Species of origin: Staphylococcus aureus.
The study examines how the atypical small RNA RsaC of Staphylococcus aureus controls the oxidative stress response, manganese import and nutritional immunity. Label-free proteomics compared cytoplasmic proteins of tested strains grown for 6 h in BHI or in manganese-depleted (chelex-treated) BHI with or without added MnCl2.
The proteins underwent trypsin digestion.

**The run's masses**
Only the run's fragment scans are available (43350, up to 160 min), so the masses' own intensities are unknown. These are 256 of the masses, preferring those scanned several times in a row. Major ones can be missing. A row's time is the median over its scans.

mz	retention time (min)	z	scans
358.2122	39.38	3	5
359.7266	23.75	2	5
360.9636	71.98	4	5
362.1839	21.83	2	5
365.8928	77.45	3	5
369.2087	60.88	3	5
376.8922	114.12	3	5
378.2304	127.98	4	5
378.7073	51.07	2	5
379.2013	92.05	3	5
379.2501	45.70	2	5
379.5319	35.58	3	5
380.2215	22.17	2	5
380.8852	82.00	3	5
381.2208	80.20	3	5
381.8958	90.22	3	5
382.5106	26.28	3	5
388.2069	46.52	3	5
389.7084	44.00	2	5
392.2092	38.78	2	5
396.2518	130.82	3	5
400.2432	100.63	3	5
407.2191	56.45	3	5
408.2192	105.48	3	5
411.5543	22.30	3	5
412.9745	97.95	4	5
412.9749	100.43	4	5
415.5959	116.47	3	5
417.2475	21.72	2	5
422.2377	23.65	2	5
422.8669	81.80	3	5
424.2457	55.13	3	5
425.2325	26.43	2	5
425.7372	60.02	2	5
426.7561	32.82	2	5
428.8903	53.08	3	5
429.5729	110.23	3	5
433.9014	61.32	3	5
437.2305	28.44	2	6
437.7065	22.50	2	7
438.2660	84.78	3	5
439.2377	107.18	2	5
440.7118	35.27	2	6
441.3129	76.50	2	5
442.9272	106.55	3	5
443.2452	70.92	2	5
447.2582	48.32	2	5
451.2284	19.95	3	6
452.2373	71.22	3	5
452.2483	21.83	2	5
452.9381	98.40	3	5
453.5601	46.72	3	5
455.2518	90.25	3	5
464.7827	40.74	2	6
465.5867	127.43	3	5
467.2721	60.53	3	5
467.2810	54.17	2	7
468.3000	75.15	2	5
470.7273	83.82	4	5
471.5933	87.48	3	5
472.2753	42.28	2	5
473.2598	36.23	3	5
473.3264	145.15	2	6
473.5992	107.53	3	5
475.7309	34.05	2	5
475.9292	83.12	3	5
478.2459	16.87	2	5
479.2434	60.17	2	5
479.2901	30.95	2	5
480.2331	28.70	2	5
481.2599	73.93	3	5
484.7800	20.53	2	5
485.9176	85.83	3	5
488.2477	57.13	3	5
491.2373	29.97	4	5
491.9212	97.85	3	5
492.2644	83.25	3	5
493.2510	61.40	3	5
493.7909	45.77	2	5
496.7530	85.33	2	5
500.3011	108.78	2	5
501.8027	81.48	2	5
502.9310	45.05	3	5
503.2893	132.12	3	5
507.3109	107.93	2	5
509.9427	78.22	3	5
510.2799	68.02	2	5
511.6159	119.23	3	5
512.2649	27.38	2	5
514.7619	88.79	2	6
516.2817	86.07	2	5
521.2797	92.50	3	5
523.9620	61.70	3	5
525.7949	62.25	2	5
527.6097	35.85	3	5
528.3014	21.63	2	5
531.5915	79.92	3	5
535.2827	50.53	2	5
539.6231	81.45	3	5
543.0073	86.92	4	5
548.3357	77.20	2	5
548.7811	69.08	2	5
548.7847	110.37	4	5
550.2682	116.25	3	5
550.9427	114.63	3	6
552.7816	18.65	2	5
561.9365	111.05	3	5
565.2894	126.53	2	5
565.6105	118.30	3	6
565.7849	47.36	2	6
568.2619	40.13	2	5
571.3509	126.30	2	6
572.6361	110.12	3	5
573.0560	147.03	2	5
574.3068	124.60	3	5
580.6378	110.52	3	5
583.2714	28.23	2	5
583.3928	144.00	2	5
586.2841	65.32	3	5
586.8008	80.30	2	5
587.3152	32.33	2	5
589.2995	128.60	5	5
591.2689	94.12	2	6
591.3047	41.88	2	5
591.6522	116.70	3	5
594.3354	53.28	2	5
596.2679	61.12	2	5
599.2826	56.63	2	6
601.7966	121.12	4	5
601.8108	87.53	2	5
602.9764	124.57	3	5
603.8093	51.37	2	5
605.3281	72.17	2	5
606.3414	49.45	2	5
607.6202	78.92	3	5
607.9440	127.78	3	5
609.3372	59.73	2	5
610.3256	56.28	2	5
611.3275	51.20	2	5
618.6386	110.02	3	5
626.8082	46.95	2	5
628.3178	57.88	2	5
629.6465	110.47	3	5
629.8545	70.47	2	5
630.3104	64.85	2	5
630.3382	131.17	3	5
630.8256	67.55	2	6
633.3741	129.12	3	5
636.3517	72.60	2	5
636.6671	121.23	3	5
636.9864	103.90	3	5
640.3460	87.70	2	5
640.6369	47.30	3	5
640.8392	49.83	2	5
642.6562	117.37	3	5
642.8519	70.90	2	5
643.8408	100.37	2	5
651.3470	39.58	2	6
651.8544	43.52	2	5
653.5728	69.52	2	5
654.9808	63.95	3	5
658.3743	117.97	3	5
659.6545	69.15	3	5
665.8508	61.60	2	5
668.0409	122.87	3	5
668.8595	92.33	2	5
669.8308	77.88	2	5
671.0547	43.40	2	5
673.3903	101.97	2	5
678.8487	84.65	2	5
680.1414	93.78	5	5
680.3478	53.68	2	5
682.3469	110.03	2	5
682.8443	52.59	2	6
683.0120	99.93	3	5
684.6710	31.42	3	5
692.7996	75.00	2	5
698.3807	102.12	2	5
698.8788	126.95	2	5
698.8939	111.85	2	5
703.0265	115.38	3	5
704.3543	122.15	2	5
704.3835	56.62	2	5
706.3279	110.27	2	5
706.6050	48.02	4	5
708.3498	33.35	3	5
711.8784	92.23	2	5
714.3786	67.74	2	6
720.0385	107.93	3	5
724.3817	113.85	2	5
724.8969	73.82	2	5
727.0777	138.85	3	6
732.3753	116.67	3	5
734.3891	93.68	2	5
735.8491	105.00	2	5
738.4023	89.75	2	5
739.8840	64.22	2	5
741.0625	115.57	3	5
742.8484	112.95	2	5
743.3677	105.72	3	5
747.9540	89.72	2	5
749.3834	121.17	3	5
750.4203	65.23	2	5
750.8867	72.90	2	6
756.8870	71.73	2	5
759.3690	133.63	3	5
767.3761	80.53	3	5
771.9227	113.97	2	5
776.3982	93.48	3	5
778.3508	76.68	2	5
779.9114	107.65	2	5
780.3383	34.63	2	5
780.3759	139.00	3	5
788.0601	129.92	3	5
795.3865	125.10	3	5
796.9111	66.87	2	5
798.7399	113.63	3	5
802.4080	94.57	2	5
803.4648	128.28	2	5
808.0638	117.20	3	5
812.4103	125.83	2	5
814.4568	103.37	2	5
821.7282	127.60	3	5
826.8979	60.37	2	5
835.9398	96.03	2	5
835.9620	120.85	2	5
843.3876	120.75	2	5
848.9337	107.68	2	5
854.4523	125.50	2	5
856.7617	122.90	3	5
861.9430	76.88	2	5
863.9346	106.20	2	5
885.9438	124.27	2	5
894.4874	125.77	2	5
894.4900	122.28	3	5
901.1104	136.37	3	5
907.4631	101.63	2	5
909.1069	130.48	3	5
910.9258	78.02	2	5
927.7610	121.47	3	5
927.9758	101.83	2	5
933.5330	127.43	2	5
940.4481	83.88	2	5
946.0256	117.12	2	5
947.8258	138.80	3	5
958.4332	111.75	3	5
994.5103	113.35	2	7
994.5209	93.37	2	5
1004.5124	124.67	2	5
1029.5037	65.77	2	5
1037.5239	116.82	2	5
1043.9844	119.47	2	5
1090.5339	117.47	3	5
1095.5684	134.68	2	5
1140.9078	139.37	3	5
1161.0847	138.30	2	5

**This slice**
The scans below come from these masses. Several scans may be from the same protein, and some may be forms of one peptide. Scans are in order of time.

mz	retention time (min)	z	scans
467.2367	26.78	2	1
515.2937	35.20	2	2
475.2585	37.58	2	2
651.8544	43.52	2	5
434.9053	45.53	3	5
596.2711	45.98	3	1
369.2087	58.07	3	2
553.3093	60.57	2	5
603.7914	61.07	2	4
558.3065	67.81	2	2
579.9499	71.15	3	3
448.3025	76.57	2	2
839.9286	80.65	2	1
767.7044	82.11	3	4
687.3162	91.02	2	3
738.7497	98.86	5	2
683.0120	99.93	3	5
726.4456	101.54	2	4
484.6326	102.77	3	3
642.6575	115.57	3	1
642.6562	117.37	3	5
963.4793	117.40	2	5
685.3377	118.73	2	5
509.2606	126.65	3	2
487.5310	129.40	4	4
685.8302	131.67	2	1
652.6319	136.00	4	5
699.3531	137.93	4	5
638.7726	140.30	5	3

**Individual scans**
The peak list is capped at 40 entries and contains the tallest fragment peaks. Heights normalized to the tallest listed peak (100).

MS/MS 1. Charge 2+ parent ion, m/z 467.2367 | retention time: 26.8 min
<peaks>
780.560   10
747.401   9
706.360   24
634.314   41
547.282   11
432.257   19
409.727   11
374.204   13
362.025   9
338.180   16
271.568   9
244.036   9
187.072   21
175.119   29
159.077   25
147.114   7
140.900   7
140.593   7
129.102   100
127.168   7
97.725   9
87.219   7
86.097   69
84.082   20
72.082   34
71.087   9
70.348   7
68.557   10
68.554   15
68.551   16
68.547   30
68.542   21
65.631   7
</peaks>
Interpretation: DALSDKER (high, 99%)
From: Heme response regulator HssR (hssR, Q99RR6)
Assigned peaks: imm K-NH3 84.08; imm L/I 86.10; a2 159.08; y1 175.12; b2 187.07; y6++ 374.20; y7++ 409.73; y3 432.26; y4 547.28; y5 634.31; y6 747.40

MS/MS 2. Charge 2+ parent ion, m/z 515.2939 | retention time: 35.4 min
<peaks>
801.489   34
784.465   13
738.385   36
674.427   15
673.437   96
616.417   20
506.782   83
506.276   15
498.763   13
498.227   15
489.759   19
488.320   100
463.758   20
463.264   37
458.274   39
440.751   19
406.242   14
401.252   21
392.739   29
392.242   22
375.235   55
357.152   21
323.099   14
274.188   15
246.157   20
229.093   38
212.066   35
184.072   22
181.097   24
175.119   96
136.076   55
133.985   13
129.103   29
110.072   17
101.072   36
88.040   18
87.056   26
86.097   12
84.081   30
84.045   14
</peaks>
Interpretation: NNQGKLTVR (high, 99%)
From: Large ribosomal subunit protein uL2 (rplB, P60431)
Assigned peaks: imm Q-NH3 84.05; imm K-NH3 84.08; imm L/I 86.10; a1 87.06; imm Q 101.07; y1 175.12; b2-NH3 212.07; b2 229.09; y2 274.19; b3 357.15; y3 375.24; y7-H2O++ 392.24; y7-NH3++ 392.74; y7++ 401.25; y8++ 458.27; y4 488.32; parent-NH3++ 506.78; y5 616.42; y6 673.44; b7-H2O 738.39; y7-NH3 784.47; y7 801.49

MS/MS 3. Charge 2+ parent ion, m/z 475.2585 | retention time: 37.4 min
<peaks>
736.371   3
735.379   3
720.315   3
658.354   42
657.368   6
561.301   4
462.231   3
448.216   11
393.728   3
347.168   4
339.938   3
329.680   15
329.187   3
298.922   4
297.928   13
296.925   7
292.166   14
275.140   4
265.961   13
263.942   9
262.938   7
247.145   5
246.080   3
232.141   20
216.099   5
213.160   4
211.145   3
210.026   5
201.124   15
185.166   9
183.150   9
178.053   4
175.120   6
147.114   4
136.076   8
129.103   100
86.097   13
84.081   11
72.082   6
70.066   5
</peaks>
Interpretation: YKPITN[Deamidated]GR (high, 98%)
From: Large ribosomal subunit protein uL2 (rplB, P60431)
Assigned peaks: imm P 70.07; imm K-NH3 84.08; imm L/I 86.10; imm Y 136.08; y1 175.12; y4-NH3++ 216.10; y2 232.14; b2-NH3 275.14; b2 292.17; y6++ 329.68; y3 347.17; y7++ 393.73; y4 448.22; y5 561.30; y6 658.35

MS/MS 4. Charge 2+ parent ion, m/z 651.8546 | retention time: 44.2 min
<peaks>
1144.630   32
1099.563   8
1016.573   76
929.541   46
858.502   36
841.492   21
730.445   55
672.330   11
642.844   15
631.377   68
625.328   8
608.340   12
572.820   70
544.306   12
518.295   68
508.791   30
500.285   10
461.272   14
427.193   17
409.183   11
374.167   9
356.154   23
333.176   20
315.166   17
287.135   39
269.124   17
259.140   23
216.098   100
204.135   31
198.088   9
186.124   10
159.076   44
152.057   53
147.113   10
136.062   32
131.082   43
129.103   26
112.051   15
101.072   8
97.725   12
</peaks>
Interpretation: SAGASAQVLGKEGK (high, 99%)
From: Large ribosomal subunit protein uL2 (rplB, P60431)
Assigned peaks: imm Q 101.07; y1-H2O 129.10; a2 131.08; y1 147.11; b2 159.08; y2-H2O 186.12; b3-H2O 198.09; y2 204.14; b3 216.10; a4 259.14; b4-H2O 269.12; b4 287.14; y3-H2O 315.17; y3 333.18; b5-H2O 356.15; b5 374.17; b6-H2O 427.19; y4 461.27; y5-H2O 500.29; y10++ 508.79; y5 518.30; y11++ 544.31; y12++ 572.82; y13++ 608.34; y6 631.38; parent-H2O++ 642.84; b8 672.33; y7 730.45; y8 858.50; y9 929.54; y10 1016.57; y12 1144.63

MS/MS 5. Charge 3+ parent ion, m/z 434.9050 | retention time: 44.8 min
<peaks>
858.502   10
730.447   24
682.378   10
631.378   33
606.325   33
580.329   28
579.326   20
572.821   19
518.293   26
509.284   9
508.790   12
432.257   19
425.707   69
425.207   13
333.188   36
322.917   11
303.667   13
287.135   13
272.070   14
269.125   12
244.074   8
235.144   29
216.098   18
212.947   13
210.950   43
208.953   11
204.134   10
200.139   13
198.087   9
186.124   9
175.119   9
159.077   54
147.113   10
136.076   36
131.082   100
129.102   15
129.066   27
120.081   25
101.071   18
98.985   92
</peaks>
The same neutral mass as scan 4, at another charge. Recurring here: scan 4's y1, y2, y5, y6, y7, y8, y10++ and y12++.
Interpretation: SAGASAQVLGKEGK (high, 99%)
From: Large ribosomal subunit protein uL2 (rplB, P60431)
Assigned peaks: imm Q 101.07; y1-H2O 129.10; a2 131.08; y1 147.11; b2 159.08; y2-H2O 186.12; b3-H2O 198.09; y2 204.13; b3 216.10; b4-H2O 269.13; b4 287.14; y10++ 508.79; y5 518.29; y12++ 572.82; y6 631.38; y7 730.45; y8 858.50

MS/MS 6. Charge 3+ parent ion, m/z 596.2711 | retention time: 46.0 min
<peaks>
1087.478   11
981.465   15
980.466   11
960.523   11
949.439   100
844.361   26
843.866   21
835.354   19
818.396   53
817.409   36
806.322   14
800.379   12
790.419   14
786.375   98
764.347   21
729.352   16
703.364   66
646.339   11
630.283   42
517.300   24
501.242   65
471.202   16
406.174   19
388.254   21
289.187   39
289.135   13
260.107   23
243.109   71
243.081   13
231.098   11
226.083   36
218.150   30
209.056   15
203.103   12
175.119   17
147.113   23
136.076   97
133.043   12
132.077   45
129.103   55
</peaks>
Interpretation: unknown
A peptide near this m/z would explain some peaks: VC[Carbamidomethyl]KNC[Carbamidomethyl]GSYNGEEVAAK/3 at m/z 595.94, with y1 147.11; y2 218.15; b2 260.11; y3 289.19; y4 388.25; y5 517.30; y6 646.34; y7 703.36; y8 817.41; y9 980.47

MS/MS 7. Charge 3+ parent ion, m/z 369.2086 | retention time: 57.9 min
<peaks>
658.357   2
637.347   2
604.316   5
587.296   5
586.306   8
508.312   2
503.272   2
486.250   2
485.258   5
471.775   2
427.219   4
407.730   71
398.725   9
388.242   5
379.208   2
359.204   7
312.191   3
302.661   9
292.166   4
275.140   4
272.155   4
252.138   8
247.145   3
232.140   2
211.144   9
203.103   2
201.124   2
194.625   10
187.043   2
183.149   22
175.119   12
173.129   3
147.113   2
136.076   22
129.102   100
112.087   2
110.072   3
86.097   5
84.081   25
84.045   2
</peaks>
Relative to scan 3, the neutral mass is about 156.10 Da heavier. Recurring here: that scan's b2 and y1. Shifted by that mass, divided by the ion's charge: that scan's y2 to 388.24 (y3 here), y3 to 503.27 (y4 here), y4 to 604.32 (y5 here), y6++ to 407.73 (y7++ here), y7++ to 471.78 (y8++ here).
Interpretation: YKPITN[Deamidated]GRR (high, 99%)
From: Large ribosomal subunit protein uL2 (rplB, P60431)
Assigned peaks: imm K-NH3 84.08; imm L/I 86.10; imm R-NH3 112.09; imm Y 136.08; y1 175.12; PI-CO internal 183.15; y3++ 194.63; PI internal 211.14; y4++ 252.14; y7+++ 272.16; b2-NH3 275.14; b2 292.17; y5++ 302.66; PIT internal 312.19; y6++ 359.20; y3 388.24; y7-H2O++ 398.73; y7++ 407.73; PITN[Deamidated] internal 427.22; y8++ 471.78; y4-H2O 485.26; y4 503.27; y5-H2O 586.31; y5-NH3 587.30; y5 604.32

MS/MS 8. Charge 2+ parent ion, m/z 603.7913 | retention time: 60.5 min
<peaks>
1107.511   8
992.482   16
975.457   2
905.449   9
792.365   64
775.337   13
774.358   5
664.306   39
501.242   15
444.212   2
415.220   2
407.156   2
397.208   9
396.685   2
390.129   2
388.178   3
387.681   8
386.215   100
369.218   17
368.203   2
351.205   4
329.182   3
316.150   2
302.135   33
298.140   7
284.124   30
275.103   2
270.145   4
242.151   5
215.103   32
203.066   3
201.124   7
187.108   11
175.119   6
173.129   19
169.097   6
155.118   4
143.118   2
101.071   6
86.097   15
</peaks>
Interpretation: VDSIQYDPNR (high, 99%)
From: Large ribosomal subunit protein uL2 (rplB, P60431)
Assigned peaks: imm L/I 86.10; imm Q 101.07; SI-CO internal 173.13; y1 175.12; a2 187.11; SI internal 201.12; DS internal 203.07; b2 215.10; IQ internal 242.15; b3-H2O 284.12; DSI-H2O internal 298.14; b3 302.14; DSI internal 316.15; SIQ internal 329.18; y3-H2O 368.20; y3 386.22; y6-H2O++ 387.68; y6++ 396.69; b4-H2O 397.21; QYD internal 407.16; b4 415.22; DSIQ internal 444.21; y4 501.24; y5 664.31; y6-H2O 774.36; y6-NH3 775.34; y6 792.37; y7 905.45; y8-NH3 975.46; y8 992.48; y9 1107.51

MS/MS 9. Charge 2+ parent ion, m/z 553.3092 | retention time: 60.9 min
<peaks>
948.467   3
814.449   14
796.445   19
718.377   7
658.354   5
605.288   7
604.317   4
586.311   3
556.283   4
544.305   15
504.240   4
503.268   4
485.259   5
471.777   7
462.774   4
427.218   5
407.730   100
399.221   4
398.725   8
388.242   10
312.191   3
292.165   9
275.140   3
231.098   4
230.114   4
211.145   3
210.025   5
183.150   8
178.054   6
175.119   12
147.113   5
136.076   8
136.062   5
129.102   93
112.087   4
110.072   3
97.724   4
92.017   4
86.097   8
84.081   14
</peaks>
Same neutral mass as scan 7, in a different charge state, but 3 min later. Shared peaks include that scan's b2, y1, y3, y4, y5, y7++ and y8++.
Interpretation: YKPITN[Deamidated]GRR (fairly high, 95%)
From: Large ribosomal subunit protein uL2 (rplB, P60431)
Assigned peaks: imm K-NH3 84.08; imm L/I 86.10; imm R-NH3 112.09; imm Y 136.08; y1 175.12; PI-CO internal 183.15; PI internal 211.15; b2-NH3 275.14; b2 292.17; PIT internal 312.19; y3 388.24; y7-H2O++ 398.73; y7-NH3++ 399.22; y7++ 407.73; PITN[Deamidated] internal 427.22; y8-H2O++ 462.77; y8++ 471.78; y4-H2O 485.26; y4 503.27; parent-H2O++ 544.31; y5-H2O 586.31; y5 604.32; b6 718.38; y7-H2O 796.45; y7 814.45

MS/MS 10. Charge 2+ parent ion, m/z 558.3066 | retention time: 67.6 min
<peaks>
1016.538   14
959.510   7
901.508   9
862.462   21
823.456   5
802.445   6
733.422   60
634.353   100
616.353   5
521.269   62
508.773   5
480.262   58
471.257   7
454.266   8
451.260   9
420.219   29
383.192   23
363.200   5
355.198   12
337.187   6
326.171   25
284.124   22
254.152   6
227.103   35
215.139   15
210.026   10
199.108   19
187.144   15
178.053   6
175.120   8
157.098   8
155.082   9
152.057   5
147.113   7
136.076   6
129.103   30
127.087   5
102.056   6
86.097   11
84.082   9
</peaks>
Interpretation: VGPEVLTGSTR (high, 99%)
From: N-acetylmuramic acid 6-phosphate etherase (murQ, Q99X30)
Assigned peaks: imm L/I 86.10; imm E 102.06; GP-CO internal 127.09; a2 129.10; GP internal 155.08; b2 157.10; y1 175.12; LT-CO internal 187.14; PE-CO internal 199.11; LT internal 215.14; PE internal 227.10; b3 254.15; GPE internal 284.12; PEV internal 326.17; a4 355.20; y3 363.20; b4 383.19; y4 420.22; y9-H2O++ 471.26; y9++ 480.26; y10++ 508.77; y5 521.27; y6 634.35; y7 733.42; y8 862.46; y9 959.51; y10 1016.54

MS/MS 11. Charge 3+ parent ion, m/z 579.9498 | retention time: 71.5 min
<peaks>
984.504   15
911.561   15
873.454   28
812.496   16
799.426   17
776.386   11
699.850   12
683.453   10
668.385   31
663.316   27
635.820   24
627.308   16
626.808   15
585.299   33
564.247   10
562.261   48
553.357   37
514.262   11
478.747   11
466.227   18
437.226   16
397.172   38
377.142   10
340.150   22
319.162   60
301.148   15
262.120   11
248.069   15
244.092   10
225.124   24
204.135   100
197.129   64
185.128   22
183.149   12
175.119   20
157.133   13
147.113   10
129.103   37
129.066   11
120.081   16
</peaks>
Interpretation: unassigned

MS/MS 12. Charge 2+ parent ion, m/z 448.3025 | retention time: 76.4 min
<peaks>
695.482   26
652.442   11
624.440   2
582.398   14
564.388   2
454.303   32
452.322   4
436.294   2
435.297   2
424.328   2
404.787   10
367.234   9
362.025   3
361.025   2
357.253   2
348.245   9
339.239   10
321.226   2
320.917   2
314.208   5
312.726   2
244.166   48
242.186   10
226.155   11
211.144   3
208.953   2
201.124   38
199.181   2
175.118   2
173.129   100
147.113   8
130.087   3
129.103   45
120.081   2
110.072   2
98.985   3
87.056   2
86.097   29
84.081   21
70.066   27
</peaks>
Interpretation: SLLKPLPK (high, 99%)
From: Large ribosomal subunit protein uL2 (rplB, P60431)
Assigned peaks: imm P 70.07; imm K-NH3 84.08; imm L/I 86.10; y1-H2O 129.10; y1-NH3 130.09; y1 147.11; a2 173.13; b2 201.12; PL internal 211.14; y2-H2O 226.16; LK internal 242.19; y2 244.17; b3 314.21; y3-H2O 339.24; y6++ 348.25; y3 357.25; y7++ 404.79; y4-H2O 436.29; LLKP internal 452.32; y4 454.30; y5 582.40; b6 652.44; y6 695.48

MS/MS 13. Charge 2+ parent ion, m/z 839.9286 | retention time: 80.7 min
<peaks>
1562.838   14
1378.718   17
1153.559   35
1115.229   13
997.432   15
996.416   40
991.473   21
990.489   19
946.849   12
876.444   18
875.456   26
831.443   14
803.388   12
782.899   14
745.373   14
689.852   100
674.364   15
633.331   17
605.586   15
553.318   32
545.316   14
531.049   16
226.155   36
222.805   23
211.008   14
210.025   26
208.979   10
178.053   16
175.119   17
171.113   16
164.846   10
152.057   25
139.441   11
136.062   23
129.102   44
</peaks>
Interpretation: unidentified

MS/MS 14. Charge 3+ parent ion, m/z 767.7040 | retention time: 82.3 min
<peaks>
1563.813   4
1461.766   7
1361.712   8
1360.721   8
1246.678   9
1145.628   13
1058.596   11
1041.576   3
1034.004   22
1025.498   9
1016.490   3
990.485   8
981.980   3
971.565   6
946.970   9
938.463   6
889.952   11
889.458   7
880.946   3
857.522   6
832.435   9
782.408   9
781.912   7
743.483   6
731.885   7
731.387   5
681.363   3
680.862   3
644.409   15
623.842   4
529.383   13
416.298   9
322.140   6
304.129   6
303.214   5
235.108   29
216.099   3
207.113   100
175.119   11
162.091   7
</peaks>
Interpretation: no peptide assigned

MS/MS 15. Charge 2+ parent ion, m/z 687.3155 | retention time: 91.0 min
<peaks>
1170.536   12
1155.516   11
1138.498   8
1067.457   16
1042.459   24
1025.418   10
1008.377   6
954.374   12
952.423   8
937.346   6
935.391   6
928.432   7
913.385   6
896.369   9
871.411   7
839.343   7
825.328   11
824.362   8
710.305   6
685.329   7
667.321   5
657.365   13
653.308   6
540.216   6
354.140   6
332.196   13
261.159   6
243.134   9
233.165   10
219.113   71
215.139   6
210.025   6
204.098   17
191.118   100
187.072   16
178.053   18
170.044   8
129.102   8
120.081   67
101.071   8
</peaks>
Interpretation: AFIESHWGNQNA (high, 99%)
From: Peptide methionine sulfoxide reductase MsrA 2 (msrA2, P65445)
Assigned peaks: imm Q 101.07; imm F 120.08; y2-NH3 187.07; a2 191.12; y2 204.10; IE-CO internal 215.14; b2 219.11; FI-CO internal 233.17; IE internal 243.13; FI internal 261.16; b3 332.20; ESH internal 354.14; ESHW internal 540.22; b6-H2O 667.32; b6 685.33; b7 871.41; y8-NH3 896.37; y8 913.39; b8 928.43; y9-NH3 1025.42; y10-NH3 1138.50; y10 1155.52; b10 1170.54

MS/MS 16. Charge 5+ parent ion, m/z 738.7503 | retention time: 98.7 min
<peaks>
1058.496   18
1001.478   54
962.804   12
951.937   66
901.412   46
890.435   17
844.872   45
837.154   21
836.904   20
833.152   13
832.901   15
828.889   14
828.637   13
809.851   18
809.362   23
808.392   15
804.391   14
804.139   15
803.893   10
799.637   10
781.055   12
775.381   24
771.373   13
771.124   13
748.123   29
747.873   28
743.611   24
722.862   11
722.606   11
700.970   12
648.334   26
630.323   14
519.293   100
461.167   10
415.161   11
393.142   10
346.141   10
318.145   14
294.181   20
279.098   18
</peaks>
Interpretation: unidentified

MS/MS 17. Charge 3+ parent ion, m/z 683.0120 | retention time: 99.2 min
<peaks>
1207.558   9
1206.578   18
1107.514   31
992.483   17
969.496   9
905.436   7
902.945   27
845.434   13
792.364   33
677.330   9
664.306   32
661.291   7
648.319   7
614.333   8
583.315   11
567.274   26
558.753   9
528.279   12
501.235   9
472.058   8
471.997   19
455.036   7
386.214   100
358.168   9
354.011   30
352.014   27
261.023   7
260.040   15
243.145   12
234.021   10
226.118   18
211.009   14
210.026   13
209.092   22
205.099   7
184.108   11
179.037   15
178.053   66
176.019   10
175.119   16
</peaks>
Compared with scan 8, this peptide measures about 840.45 Da heavier. Recurring here: that scan's y1, y3, y4, y5, y6, y7, y8 and y9.
Interpretation: NKDGINAKVDSIQYDPNR (high, 99%)
From: Large ribosomal subunit protein uL2 (rplB, P60431)
Assigned peaks: y1 175.12; b2-NH3 226.12; b2 243.15; b3 358.17; y3 386.21; y4 501.24; b5 528.28; y5 664.31; parent-NH3+++ 677.33; y6 792.36; y15++ 845.43; y16++ 902.95; y7 905.44; y8 992.48; y9 1107.51; y10 1206.58

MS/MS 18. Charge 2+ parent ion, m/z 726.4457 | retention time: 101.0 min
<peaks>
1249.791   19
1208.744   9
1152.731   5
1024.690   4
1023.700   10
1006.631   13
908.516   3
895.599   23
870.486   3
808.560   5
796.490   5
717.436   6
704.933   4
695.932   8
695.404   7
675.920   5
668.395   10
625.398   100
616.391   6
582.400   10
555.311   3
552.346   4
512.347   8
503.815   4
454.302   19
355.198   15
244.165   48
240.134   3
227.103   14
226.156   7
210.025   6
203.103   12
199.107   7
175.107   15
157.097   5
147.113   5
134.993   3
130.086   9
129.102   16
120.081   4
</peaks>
Against scan 12, the neutral mass is about 556.29 Da heavier. Shared peaks include scan 12's y1, y2, y4 and y5. Moved by the same mass: that scan's b3 to 870.49 (b8 here), b6 to 1208.74 (b11 here).
Interpretation: TTPEKSLLKPLPK (high, 99%)
From: Large ribosomal subunit protein uL2 (rplB, P60431)
Assigned peaks: y1-H2O 129.10; y1-NH3 130.09; y1 147.11; a2 175.11; TP internal 199.11; b2 203.10; y2-H2O 226.16; PE internal 227.10; y2 244.17; PEK internal 355.20; y4 454.30; y9++ 512.35; PEKSL internal 555.31; y5 582.40; y11-H2O++ 616.39; y11++ 625.40; PEKSLL internal 668.40; y12++ 675.92; parent-H2O++ 717.44; y7 808.56; b8 870.49; y8 895.60; y9 1023.70; y10 1152.73; b11 1208.74; y11 1249.79

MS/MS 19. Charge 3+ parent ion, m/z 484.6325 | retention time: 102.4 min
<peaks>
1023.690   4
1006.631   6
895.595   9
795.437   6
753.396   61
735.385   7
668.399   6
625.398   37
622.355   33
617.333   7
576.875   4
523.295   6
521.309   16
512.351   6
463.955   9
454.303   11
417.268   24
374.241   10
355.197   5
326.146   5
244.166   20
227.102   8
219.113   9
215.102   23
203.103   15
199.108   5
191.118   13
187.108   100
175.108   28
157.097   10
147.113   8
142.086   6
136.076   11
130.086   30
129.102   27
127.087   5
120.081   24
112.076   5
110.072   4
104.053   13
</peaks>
Same neutral mass as scan 18, in a different charge state. The peaks in common include scan 18's b2, y1, y2, y4, y8, y9, y9++ and y11++.
Interpretation: TTPEKSLLKPLPK (high, 99%)
From: Large ribosomal subunit protein uL2 (rplB, P60431)
Assigned peaks: y1-H2O 129.10; y1-NH3 130.09; y1 147.11; a2 175.11; b2 203.10; y2 244.17; PEK internal 355.20; y11+++ 417.27; y4 454.30; y9++ 512.35; y10++ 576.88; y11++ 625.40; PEKSLL internal 668.40; y8 895.60; y9 1023.69
Apparently also in the isolation window: DVMTFGGLK/2 at m/z 484.25, with b2 215.10; y4 374.24; y5 521.31; y6 622.36; y7 753.40

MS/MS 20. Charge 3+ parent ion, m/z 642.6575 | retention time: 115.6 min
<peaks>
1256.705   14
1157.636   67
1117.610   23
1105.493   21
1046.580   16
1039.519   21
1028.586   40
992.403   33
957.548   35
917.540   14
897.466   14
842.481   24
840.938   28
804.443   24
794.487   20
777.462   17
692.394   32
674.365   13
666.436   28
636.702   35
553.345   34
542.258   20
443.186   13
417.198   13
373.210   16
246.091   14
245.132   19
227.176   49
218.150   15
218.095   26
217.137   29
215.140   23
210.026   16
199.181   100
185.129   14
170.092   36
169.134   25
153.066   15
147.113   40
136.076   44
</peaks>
Interpretation: NMTSLDFAEITKTTPEK (fairly high, 90%)
From: Large ribosomal subunit protein uL2 (rplB, P60431)
Assigned peaks: y1 147.11; a2 218.10; b2 246.09; y3 373.21; TSLD internal 417.20; y7 804.44; y15++ 840.94; y16-H2O++ 897.47; y8 917.54; b9-NH3 992.40; y9 1046.58; b10-NH3 1105.49; y10 1117.61
Apparently also in the isolation window: ILAEQNVEAYQIGHIVK/3 at m/z 642.36, with b2 227.18; y5 553.35; y7 794.49; y8 957.55; y9 1028.59; y10 1157.64; y11 1256.71

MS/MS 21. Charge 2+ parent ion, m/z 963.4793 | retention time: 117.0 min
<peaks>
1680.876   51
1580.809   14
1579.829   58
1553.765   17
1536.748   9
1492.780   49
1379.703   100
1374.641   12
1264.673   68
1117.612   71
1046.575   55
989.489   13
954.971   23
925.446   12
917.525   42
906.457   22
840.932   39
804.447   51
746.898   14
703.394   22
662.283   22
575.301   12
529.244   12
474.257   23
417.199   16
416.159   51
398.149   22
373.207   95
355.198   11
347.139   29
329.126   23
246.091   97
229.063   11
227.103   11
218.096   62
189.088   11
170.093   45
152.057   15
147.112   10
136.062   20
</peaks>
Same neutral mass as scan 20, in a different charge state. Recurring here: that scan's b2, y1, y3, y7, y8, y9, y10 and y15++.
Interpretation: NMTSLDFAEITKTTPEK (high, 99%)
From: Large ribosomal subunit protein uL2 (rplB, P60431)
Assigned peaks: y1 147.11; TS internal 189.09; a2 218.10; PE internal 227.10; b2-NH3 229.06; b2 246.09; b3-H2O 329.13; b3 347.14; y3-H2O 355.20; y3 373.21; b4-H2O 416.16; TSLD internal 417.20; y4 474.26; b5-H2O 529.24; y5 575.30; b6 662.28; y6 703.39; y13++ 746.90; y7 804.45; y15++ 840.93; y16++ 906.46; y8 917.53; parent-NH3++ 954.97; y9 1046.58; y10 1117.61; y11 1264.67; y12 1379.70; y13 1492.78; b14-NH3 1536.75; b14 1553.77; y14 1579.83; y15 1680.88

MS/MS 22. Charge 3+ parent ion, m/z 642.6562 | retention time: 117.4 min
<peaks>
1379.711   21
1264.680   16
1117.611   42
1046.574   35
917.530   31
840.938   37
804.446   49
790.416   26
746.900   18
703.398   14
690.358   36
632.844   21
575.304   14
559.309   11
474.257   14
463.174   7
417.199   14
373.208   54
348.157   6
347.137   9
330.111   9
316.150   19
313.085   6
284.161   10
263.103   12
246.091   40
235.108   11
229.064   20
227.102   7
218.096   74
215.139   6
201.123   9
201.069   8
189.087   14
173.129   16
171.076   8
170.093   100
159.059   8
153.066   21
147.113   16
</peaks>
The same neutral mass as scan 21, at another charge and at about the same time. The peaks in common include scan 21's y7, y8, y9, y10, y11, y12, y13++ and y15++.
Interpretation: NMTSLDFAEITKTTPEK (high, 99%)
From: Large ribosomal subunit protein uL2 (rplB, P60431)
Assigned peaks: y1 147.11; TS-H2O internal 171.08; SL-CO internal 173.13; TS internal 189.09; SL internal 201.12; IT internal 215.14; a2 218.10; PE internal 227.10; b2-NH3 229.06; DF-CO internal 235.11; b2 246.09; DF internal 263.10; SLD internal 316.15; b3-NH3 330.11; b3 347.14; FAE internal 348.16; y3 373.21; TSLD internal 417.20; y4 474.26; y10++ 559.31; y5 575.30; y11++ 632.84; y12++ 690.36; y6 703.40; y13++ 746.90; y14++ 790.42; y7 804.45; y15++ 840.94; y8 917.53; y9 1046.57; y10 1117.61; y11 1264.68; y12 1379.71

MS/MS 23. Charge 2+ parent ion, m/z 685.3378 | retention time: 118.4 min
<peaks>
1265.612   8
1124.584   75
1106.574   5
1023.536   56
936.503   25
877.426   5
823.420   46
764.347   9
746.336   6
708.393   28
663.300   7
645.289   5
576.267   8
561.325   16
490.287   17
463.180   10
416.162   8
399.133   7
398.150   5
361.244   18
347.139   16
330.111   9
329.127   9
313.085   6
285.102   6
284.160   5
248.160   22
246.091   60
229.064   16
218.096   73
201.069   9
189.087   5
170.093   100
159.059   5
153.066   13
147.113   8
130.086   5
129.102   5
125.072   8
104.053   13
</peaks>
Compared with scan 21, this peptide measures about 556.28 Da lighter. Recurring here: scan 21's b2, b3 and y1. Moved by the same mass: scan 21's y7 to 248.16 (y2 here), y8 to 361.24 (y3 here), y9 to 490.29 (y4 here), y10 to 561.33 (y5 here), y11 to 708.39 (y6 here).
Interpretation: NMTSLDFAEITK (high, 99%)
From: Large ribosomal subunit protein uL2 (rplB, P60431)
Assigned peaks: imm M 104.05; y1-H2O 129.10; y1-NH3 130.09; y1 147.11; TS internal 189.09; a2 218.10; b2-NH3 229.06; b2 246.09; y2 248.16; b3-H2O 329.13; b3-NH3 330.11; b3 347.14; y3 361.24; b4-H2O 416.16; DFAE internal 463.18; y4 490.29; y5 561.33; y6 708.39; y7 823.42; y8 936.50; y9 1023.54; y10-H2O 1106.57; y10 1124.58

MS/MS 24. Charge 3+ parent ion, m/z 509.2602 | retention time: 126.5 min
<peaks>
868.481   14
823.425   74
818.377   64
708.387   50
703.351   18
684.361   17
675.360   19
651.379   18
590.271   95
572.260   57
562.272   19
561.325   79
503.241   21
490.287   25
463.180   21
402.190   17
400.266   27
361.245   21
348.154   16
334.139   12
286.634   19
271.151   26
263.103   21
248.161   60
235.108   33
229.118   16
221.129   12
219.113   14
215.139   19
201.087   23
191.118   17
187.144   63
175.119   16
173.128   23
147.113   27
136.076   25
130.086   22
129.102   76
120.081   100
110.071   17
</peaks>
Compared with scan 23, this peptide measures about 156.10 Da heavier. Recurring here: scan 23's y1, y2, y3, y4, y5, y6 and y7. Moved by the same mass: scan 23's b2 to 402.19 (b3 here), b3 to 503.24 (b4 here).
Interpretation: RNMTSLDFAEITK (high, 99%)
From: Large ribosomal subunit protein uL2 (rplB, P60431)
Assigned peaks: imm F 120.08; y1-H2O 129.10; y1-NH3 130.09; y1 147.11; IT-CO internal 187.14; FA-CO internal 191.12; AE internal 201.09; IT internal 215.14; FA internal 219.11; LD internal 229.12; DF-CO internal 235.11; y2 248.16; DF internal 263.10; b2 271.15; b5-H2O++ 286.63; DFA internal 334.14; FAE internal 348.15; y3 361.25; b3 402.19; DFAE internal 463.18; y4 490.29; b4 503.24; y5 561.33; b5-H2O 572.26; b5 590.27; a6 675.36; b6 703.35; y6 708.39; b7 818.38; y7 823.43

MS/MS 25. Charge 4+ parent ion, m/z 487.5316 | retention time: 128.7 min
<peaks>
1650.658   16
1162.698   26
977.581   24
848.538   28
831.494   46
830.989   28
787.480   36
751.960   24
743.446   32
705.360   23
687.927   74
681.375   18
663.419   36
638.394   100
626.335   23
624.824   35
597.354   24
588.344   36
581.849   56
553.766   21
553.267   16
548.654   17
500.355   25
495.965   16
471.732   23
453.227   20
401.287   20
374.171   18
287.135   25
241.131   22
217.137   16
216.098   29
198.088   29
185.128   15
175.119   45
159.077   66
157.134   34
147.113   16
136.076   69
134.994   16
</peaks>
Relative to scan 4, this peptide measures about 644.40 Da heavier. Shared peaks include that scan's b2, b3, b4 and b5. Shifted by that mass, divided by the ion's charge: scan 4's y2 to 848.54 (y7 here), y3 to 977.58 (y8 here), y5 to 1162.70 (y10 here), y10++ to 830.99 (y15++ here).
Interpretation: SAGASAQVLGKEGKYVLIR (high, 99%)
From: Large ribosomal subunit protein uL2 (rplB, P60431)
Assigned peaks: imm Y 136.08; b2 159.08; y1 175.12; b3-H2O 198.09; b3 216.10; b4 287.14; b5 374.17; y3 401.29; y4 500.36; y10++ 581.85; y11++ 638.39; y5 663.42; y12++ 687.93; y13-NH3++ 743.45; y13++ 751.96; y14++ 787.48; y15++ 830.99; y15++ isotope 831.49; y7 848.54; y8 977.58; y10 1162.70

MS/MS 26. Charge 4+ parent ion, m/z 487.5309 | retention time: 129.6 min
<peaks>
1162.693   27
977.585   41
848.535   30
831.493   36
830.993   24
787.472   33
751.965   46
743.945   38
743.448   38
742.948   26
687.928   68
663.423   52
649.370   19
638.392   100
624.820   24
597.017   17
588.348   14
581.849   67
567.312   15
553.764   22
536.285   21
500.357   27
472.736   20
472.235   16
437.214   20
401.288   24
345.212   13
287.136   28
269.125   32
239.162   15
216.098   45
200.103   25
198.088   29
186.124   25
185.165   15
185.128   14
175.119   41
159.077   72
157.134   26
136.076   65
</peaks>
The same precursor as scan 25. Shared peaks include that scan's y8, y10, y10++, y11++, y12++, y13++, y14++ and y15++.
Interpretation: SAGASAQVLGKEGKYVLIR (high, 99%)
From: Large ribosomal subunit protein uL2 (rplB, P60431)
Assigned peaks: imm Y 136.08; b2 159.08; y1 175.12; GK internal 186.12; b3-H2O 198.09; AQ internal 200.10; b3 216.10; b4-H2O 269.13; b4 287.14; y3 401.29; y4 500.36; y10++ 581.85; y17+++ 597.02; y11++ 638.39; y5 663.42; y12++ 687.93; y13-H2O++ 742.95; y13-NH3++ 743.45; y13-NH3++ isotope 743.95; y13++ 751.97; y14++ 787.47; y15++ 830.99; y15++ isotope 831.49; y7 848.54; y8 977.59; y10 1162.69

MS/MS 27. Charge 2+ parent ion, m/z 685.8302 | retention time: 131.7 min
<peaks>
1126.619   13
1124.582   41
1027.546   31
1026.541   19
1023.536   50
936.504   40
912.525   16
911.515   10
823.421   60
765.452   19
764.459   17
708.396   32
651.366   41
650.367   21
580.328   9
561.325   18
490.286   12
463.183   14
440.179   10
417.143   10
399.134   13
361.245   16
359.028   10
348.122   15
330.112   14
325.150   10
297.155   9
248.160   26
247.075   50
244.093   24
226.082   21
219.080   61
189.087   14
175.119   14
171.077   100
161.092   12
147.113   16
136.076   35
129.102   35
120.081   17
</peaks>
Relative to scan 23, the neutral mass is about 0.98 Da heavier. Recurring here: that scan's y3, y4, y5, y6, y7, y8, y9 and y10. Shifted by that mass: that scan's b2 to 247.08, b3 to 348.12.
Interpretation: N[Deamidated]MTSLDFAEITK (high, 98%)
From: Large ribosomal subunit protein uL2 (rplB, P60431)
Assigned peaks: imm F 120.08; y1-H2O 129.10; y1 147.11; TS-CO internal 161.09; TS-H2O internal 171.08; TS internal 189.09; a2 219.08; b2 247.08; y2 248.16; b3-H2O 330.11; b3 348.12; y3 361.25; b4-H2O 417.14; DFAE internal 463.18; y4 490.29; y5 561.33; y6 708.40; y7 823.42; y8 936.50; y9 1023.54; y10 1124.58

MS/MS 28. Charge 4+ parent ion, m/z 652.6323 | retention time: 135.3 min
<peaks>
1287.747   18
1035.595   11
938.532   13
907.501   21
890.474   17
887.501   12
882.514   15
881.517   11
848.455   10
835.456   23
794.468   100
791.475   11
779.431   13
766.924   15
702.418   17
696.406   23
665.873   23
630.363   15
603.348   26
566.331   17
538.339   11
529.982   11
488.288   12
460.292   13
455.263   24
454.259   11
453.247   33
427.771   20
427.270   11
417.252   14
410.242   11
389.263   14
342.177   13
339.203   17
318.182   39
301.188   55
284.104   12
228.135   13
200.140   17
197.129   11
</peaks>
Interpretation: VGNALPLQNIPVGTVVHNIELKPGK (fairly high, 90%)
From: Large ribosomal subunit protein uL2 (rplB, P60431)
Assigned peaks: y3 301.19; PLQ internal 339.20; b4 342.18; a5 427.27; PLQN internal 453.25; b5 455.26; y15+++ 529.98; PLQNI internal 566.33; y13++ 696.41; y15++ 794.47; y8-NH3 881.52; b9-NH3 890.47; b9 907.50; y9 1035.60

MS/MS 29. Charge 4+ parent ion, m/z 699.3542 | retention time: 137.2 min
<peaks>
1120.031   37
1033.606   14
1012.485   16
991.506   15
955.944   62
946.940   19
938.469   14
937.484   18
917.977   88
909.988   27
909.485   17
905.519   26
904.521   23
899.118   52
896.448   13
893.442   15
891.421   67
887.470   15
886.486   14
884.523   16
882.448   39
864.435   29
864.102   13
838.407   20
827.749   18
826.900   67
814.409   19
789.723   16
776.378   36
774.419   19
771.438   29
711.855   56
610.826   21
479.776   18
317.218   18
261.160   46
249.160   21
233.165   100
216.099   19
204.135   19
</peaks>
Interpretation: VDSIQYDPNRSAN[Deamidated]IALVVYADGEKR (very low, 25%); else VDSIQYDPN[Deamidated]RSANIALVVYADGEKR (very low, 20%); else VDSIQ[Deamidated]YDPNRSANIALVVYADGEKR (very low, 5%); else something else (low, 50%)
From: Large ribosomal subunit protein uL2 (rplB, P60431), if the peptide is right
Assigned peaks, assuming the first: y11++ 610.83; y7 838.41; y24+++ 899.12; y8 937.48

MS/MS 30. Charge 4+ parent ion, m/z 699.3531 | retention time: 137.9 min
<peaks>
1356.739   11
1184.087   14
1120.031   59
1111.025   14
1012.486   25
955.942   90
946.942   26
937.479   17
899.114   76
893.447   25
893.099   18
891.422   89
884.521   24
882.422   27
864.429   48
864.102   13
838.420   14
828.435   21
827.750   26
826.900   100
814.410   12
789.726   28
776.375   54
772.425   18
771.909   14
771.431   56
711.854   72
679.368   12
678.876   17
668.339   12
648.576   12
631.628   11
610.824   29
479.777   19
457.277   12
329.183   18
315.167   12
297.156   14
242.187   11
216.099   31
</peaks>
Interpretation: VDSIQYDPNRSAN[Deamidated]IALVVYADGEKR (very low, 25%); else VDSIQYDPN[Deamidated]RSANIALVVYADGEKR (very low, 20%); else VDSIQ[Deamidated]YDPNRSANIALVVYADGEKR (very low, 5%); else something else (low, 50%)
From: Large ribosomal subunit protein uL2 (rplB, P60431), if the peptide is right
Assigned peaks, assuming the first: y11++ 610.82; y7 838.42; y24+++ 899.11; y8 937.48

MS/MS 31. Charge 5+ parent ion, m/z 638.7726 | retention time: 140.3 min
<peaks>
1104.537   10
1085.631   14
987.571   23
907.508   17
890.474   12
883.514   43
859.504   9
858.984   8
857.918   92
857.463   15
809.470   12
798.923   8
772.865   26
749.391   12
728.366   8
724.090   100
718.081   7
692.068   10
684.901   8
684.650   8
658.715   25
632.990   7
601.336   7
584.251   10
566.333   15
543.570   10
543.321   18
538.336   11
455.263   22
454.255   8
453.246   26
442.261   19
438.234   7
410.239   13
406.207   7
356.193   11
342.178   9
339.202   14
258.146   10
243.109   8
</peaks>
Relative to scan 28, the neutral mass is about 582.33 Da heavier. The peaks in common include that scan's b4, b5 and b9. Moved by the same mass, divided by the ion's charge: scan 28's y3 to 883.51 (y9 here), y13++ to 987.57 (y19++ here), y15++ to 1085.63 (y21++ here), y15+++ to 724.09 (y21+++ here).
Interpretation: VGNALPLQNIPVGTVVHNIELKPGKGGQIAR (fairly high, 90%)
From: Large ribosomal subunit protein uL2 (rplB, P60431)
Assigned peaks: QN internal 243.11; VGT internal 258.15; PLQ internal 339.20; b4 342.18; LQN internal 356.19; b5-NH3 438.23; y9++ 442.26; PLQN internal 453.25; b5 455.26; PLQNI internal 566.33; y19+++ 658.72; y21+++ 724.09; y15++ 809.47; y9 883.51; b9-NH3 890.47; b9 907.51; y19++ 987.57; y21++ 1085.63

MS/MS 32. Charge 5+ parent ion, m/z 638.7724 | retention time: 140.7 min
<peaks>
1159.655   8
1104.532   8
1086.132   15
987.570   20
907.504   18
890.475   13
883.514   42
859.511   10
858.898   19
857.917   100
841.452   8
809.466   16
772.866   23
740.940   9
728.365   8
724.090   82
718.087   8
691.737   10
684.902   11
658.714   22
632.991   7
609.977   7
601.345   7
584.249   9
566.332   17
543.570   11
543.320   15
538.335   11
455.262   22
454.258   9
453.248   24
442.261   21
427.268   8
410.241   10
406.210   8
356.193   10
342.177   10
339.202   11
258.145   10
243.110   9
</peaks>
Same precursor as scan 31 and at about the same time. Shared peaks include that scan's b5, b9, y9, y9++, y15++, y19++, y19+++ and y21+++.
Interpretation: VGNALPLQNIPVGTVVHNIELKPGKGGQIAR (fairly high, 90%)
From: Large ribosomal subunit protein uL2 (rplB, P60431)
Assigned peaks: QN internal 243.11; VGT internal 258.15; PLQ internal 339.20; b4 342.18; LQN internal 356.19; a5 427.27; y9++ 442.26; PLQN internal 453.25; b5 455.26; PLQNI internal 566.33; y6 601.35; y19+++ 658.71; y20+++ 691.74; y21+++ 724.09; y14++ 740.94; y15++ 809.47; y9 883.51; b9-NH3 890.48; b9 907.50; y19++ 987.57

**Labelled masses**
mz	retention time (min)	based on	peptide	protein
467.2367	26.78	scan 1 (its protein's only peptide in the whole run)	DALSDKER	hssR (rests on one peptide)
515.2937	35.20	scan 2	NNQGKLTVR	rplB
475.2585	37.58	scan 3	YKPITN[Deamidated]GR	rplB
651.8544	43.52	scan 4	SAGASAQVLGKEGK	rplB
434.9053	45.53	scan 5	SAGASAQVLGKEGK	rplB
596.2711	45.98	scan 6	not assigned	-
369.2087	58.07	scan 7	YKPITN[Deamidated]GRR	rplB
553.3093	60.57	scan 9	YKPITN[Deamidated]GRR	rplB
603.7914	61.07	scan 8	VDSIQYDPNR	rplB
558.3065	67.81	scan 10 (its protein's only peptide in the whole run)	VGPEVLTGSTR	murQ (rests on one peptide)
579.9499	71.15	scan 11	not assigned	-
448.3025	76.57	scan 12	SLLKPLPK	rplB
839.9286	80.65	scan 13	not assigned	-
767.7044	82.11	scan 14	not assigned	-
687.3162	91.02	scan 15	AFIESHWGNQNA	msrA2
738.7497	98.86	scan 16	not assigned	-
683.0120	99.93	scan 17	NKDGINAKVDSIQYDPNR	rplB
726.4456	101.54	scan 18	TTPEKSLLKPLPK	rplB
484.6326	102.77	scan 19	TTPEKSLLKPLPK	rplB
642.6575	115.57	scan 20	NMTSLDFAEITKTTPEK	rplB
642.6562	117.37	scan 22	NMTSLDFAEITKTTPEK	rplB
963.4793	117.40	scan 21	NMTSLDFAEITKTTPEK	rplB
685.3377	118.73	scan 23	NMTSLDFAEITK	rplB
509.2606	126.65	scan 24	RNMTSLDFAEITK	rplB
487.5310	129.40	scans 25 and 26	SAGASAQVLGKEGKYVLIR	rplB
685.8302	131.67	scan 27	N[Deamidated]MTSLDFAEITK	rplB
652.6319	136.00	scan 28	VGNALPLQNIPVGTVVHNIELKPGK	rplB
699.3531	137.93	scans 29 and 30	VDSIQYDPNRSAN[Deamidated]IALVVYADGEKR (only a guess)	rplB, if the peptide is right
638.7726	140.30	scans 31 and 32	VGNALPLQNIPVGTVVHNIELKPGKGGQIAR	rplB

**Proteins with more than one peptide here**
- Scans 2, 3, 4, 5, 7, 8, 9, 12, 17, 18, 19, 20, 21, 22, 23, 24, 25, 26, 27, 28, 31 and 32: 14 peptides of Large ribosomal subunit protein uL2 (rplB, P60431). These scans cover residues 6-39, 44-52, 70-87 and 126-175 of its 277 residues. Scans 29 and 30 may belong here too.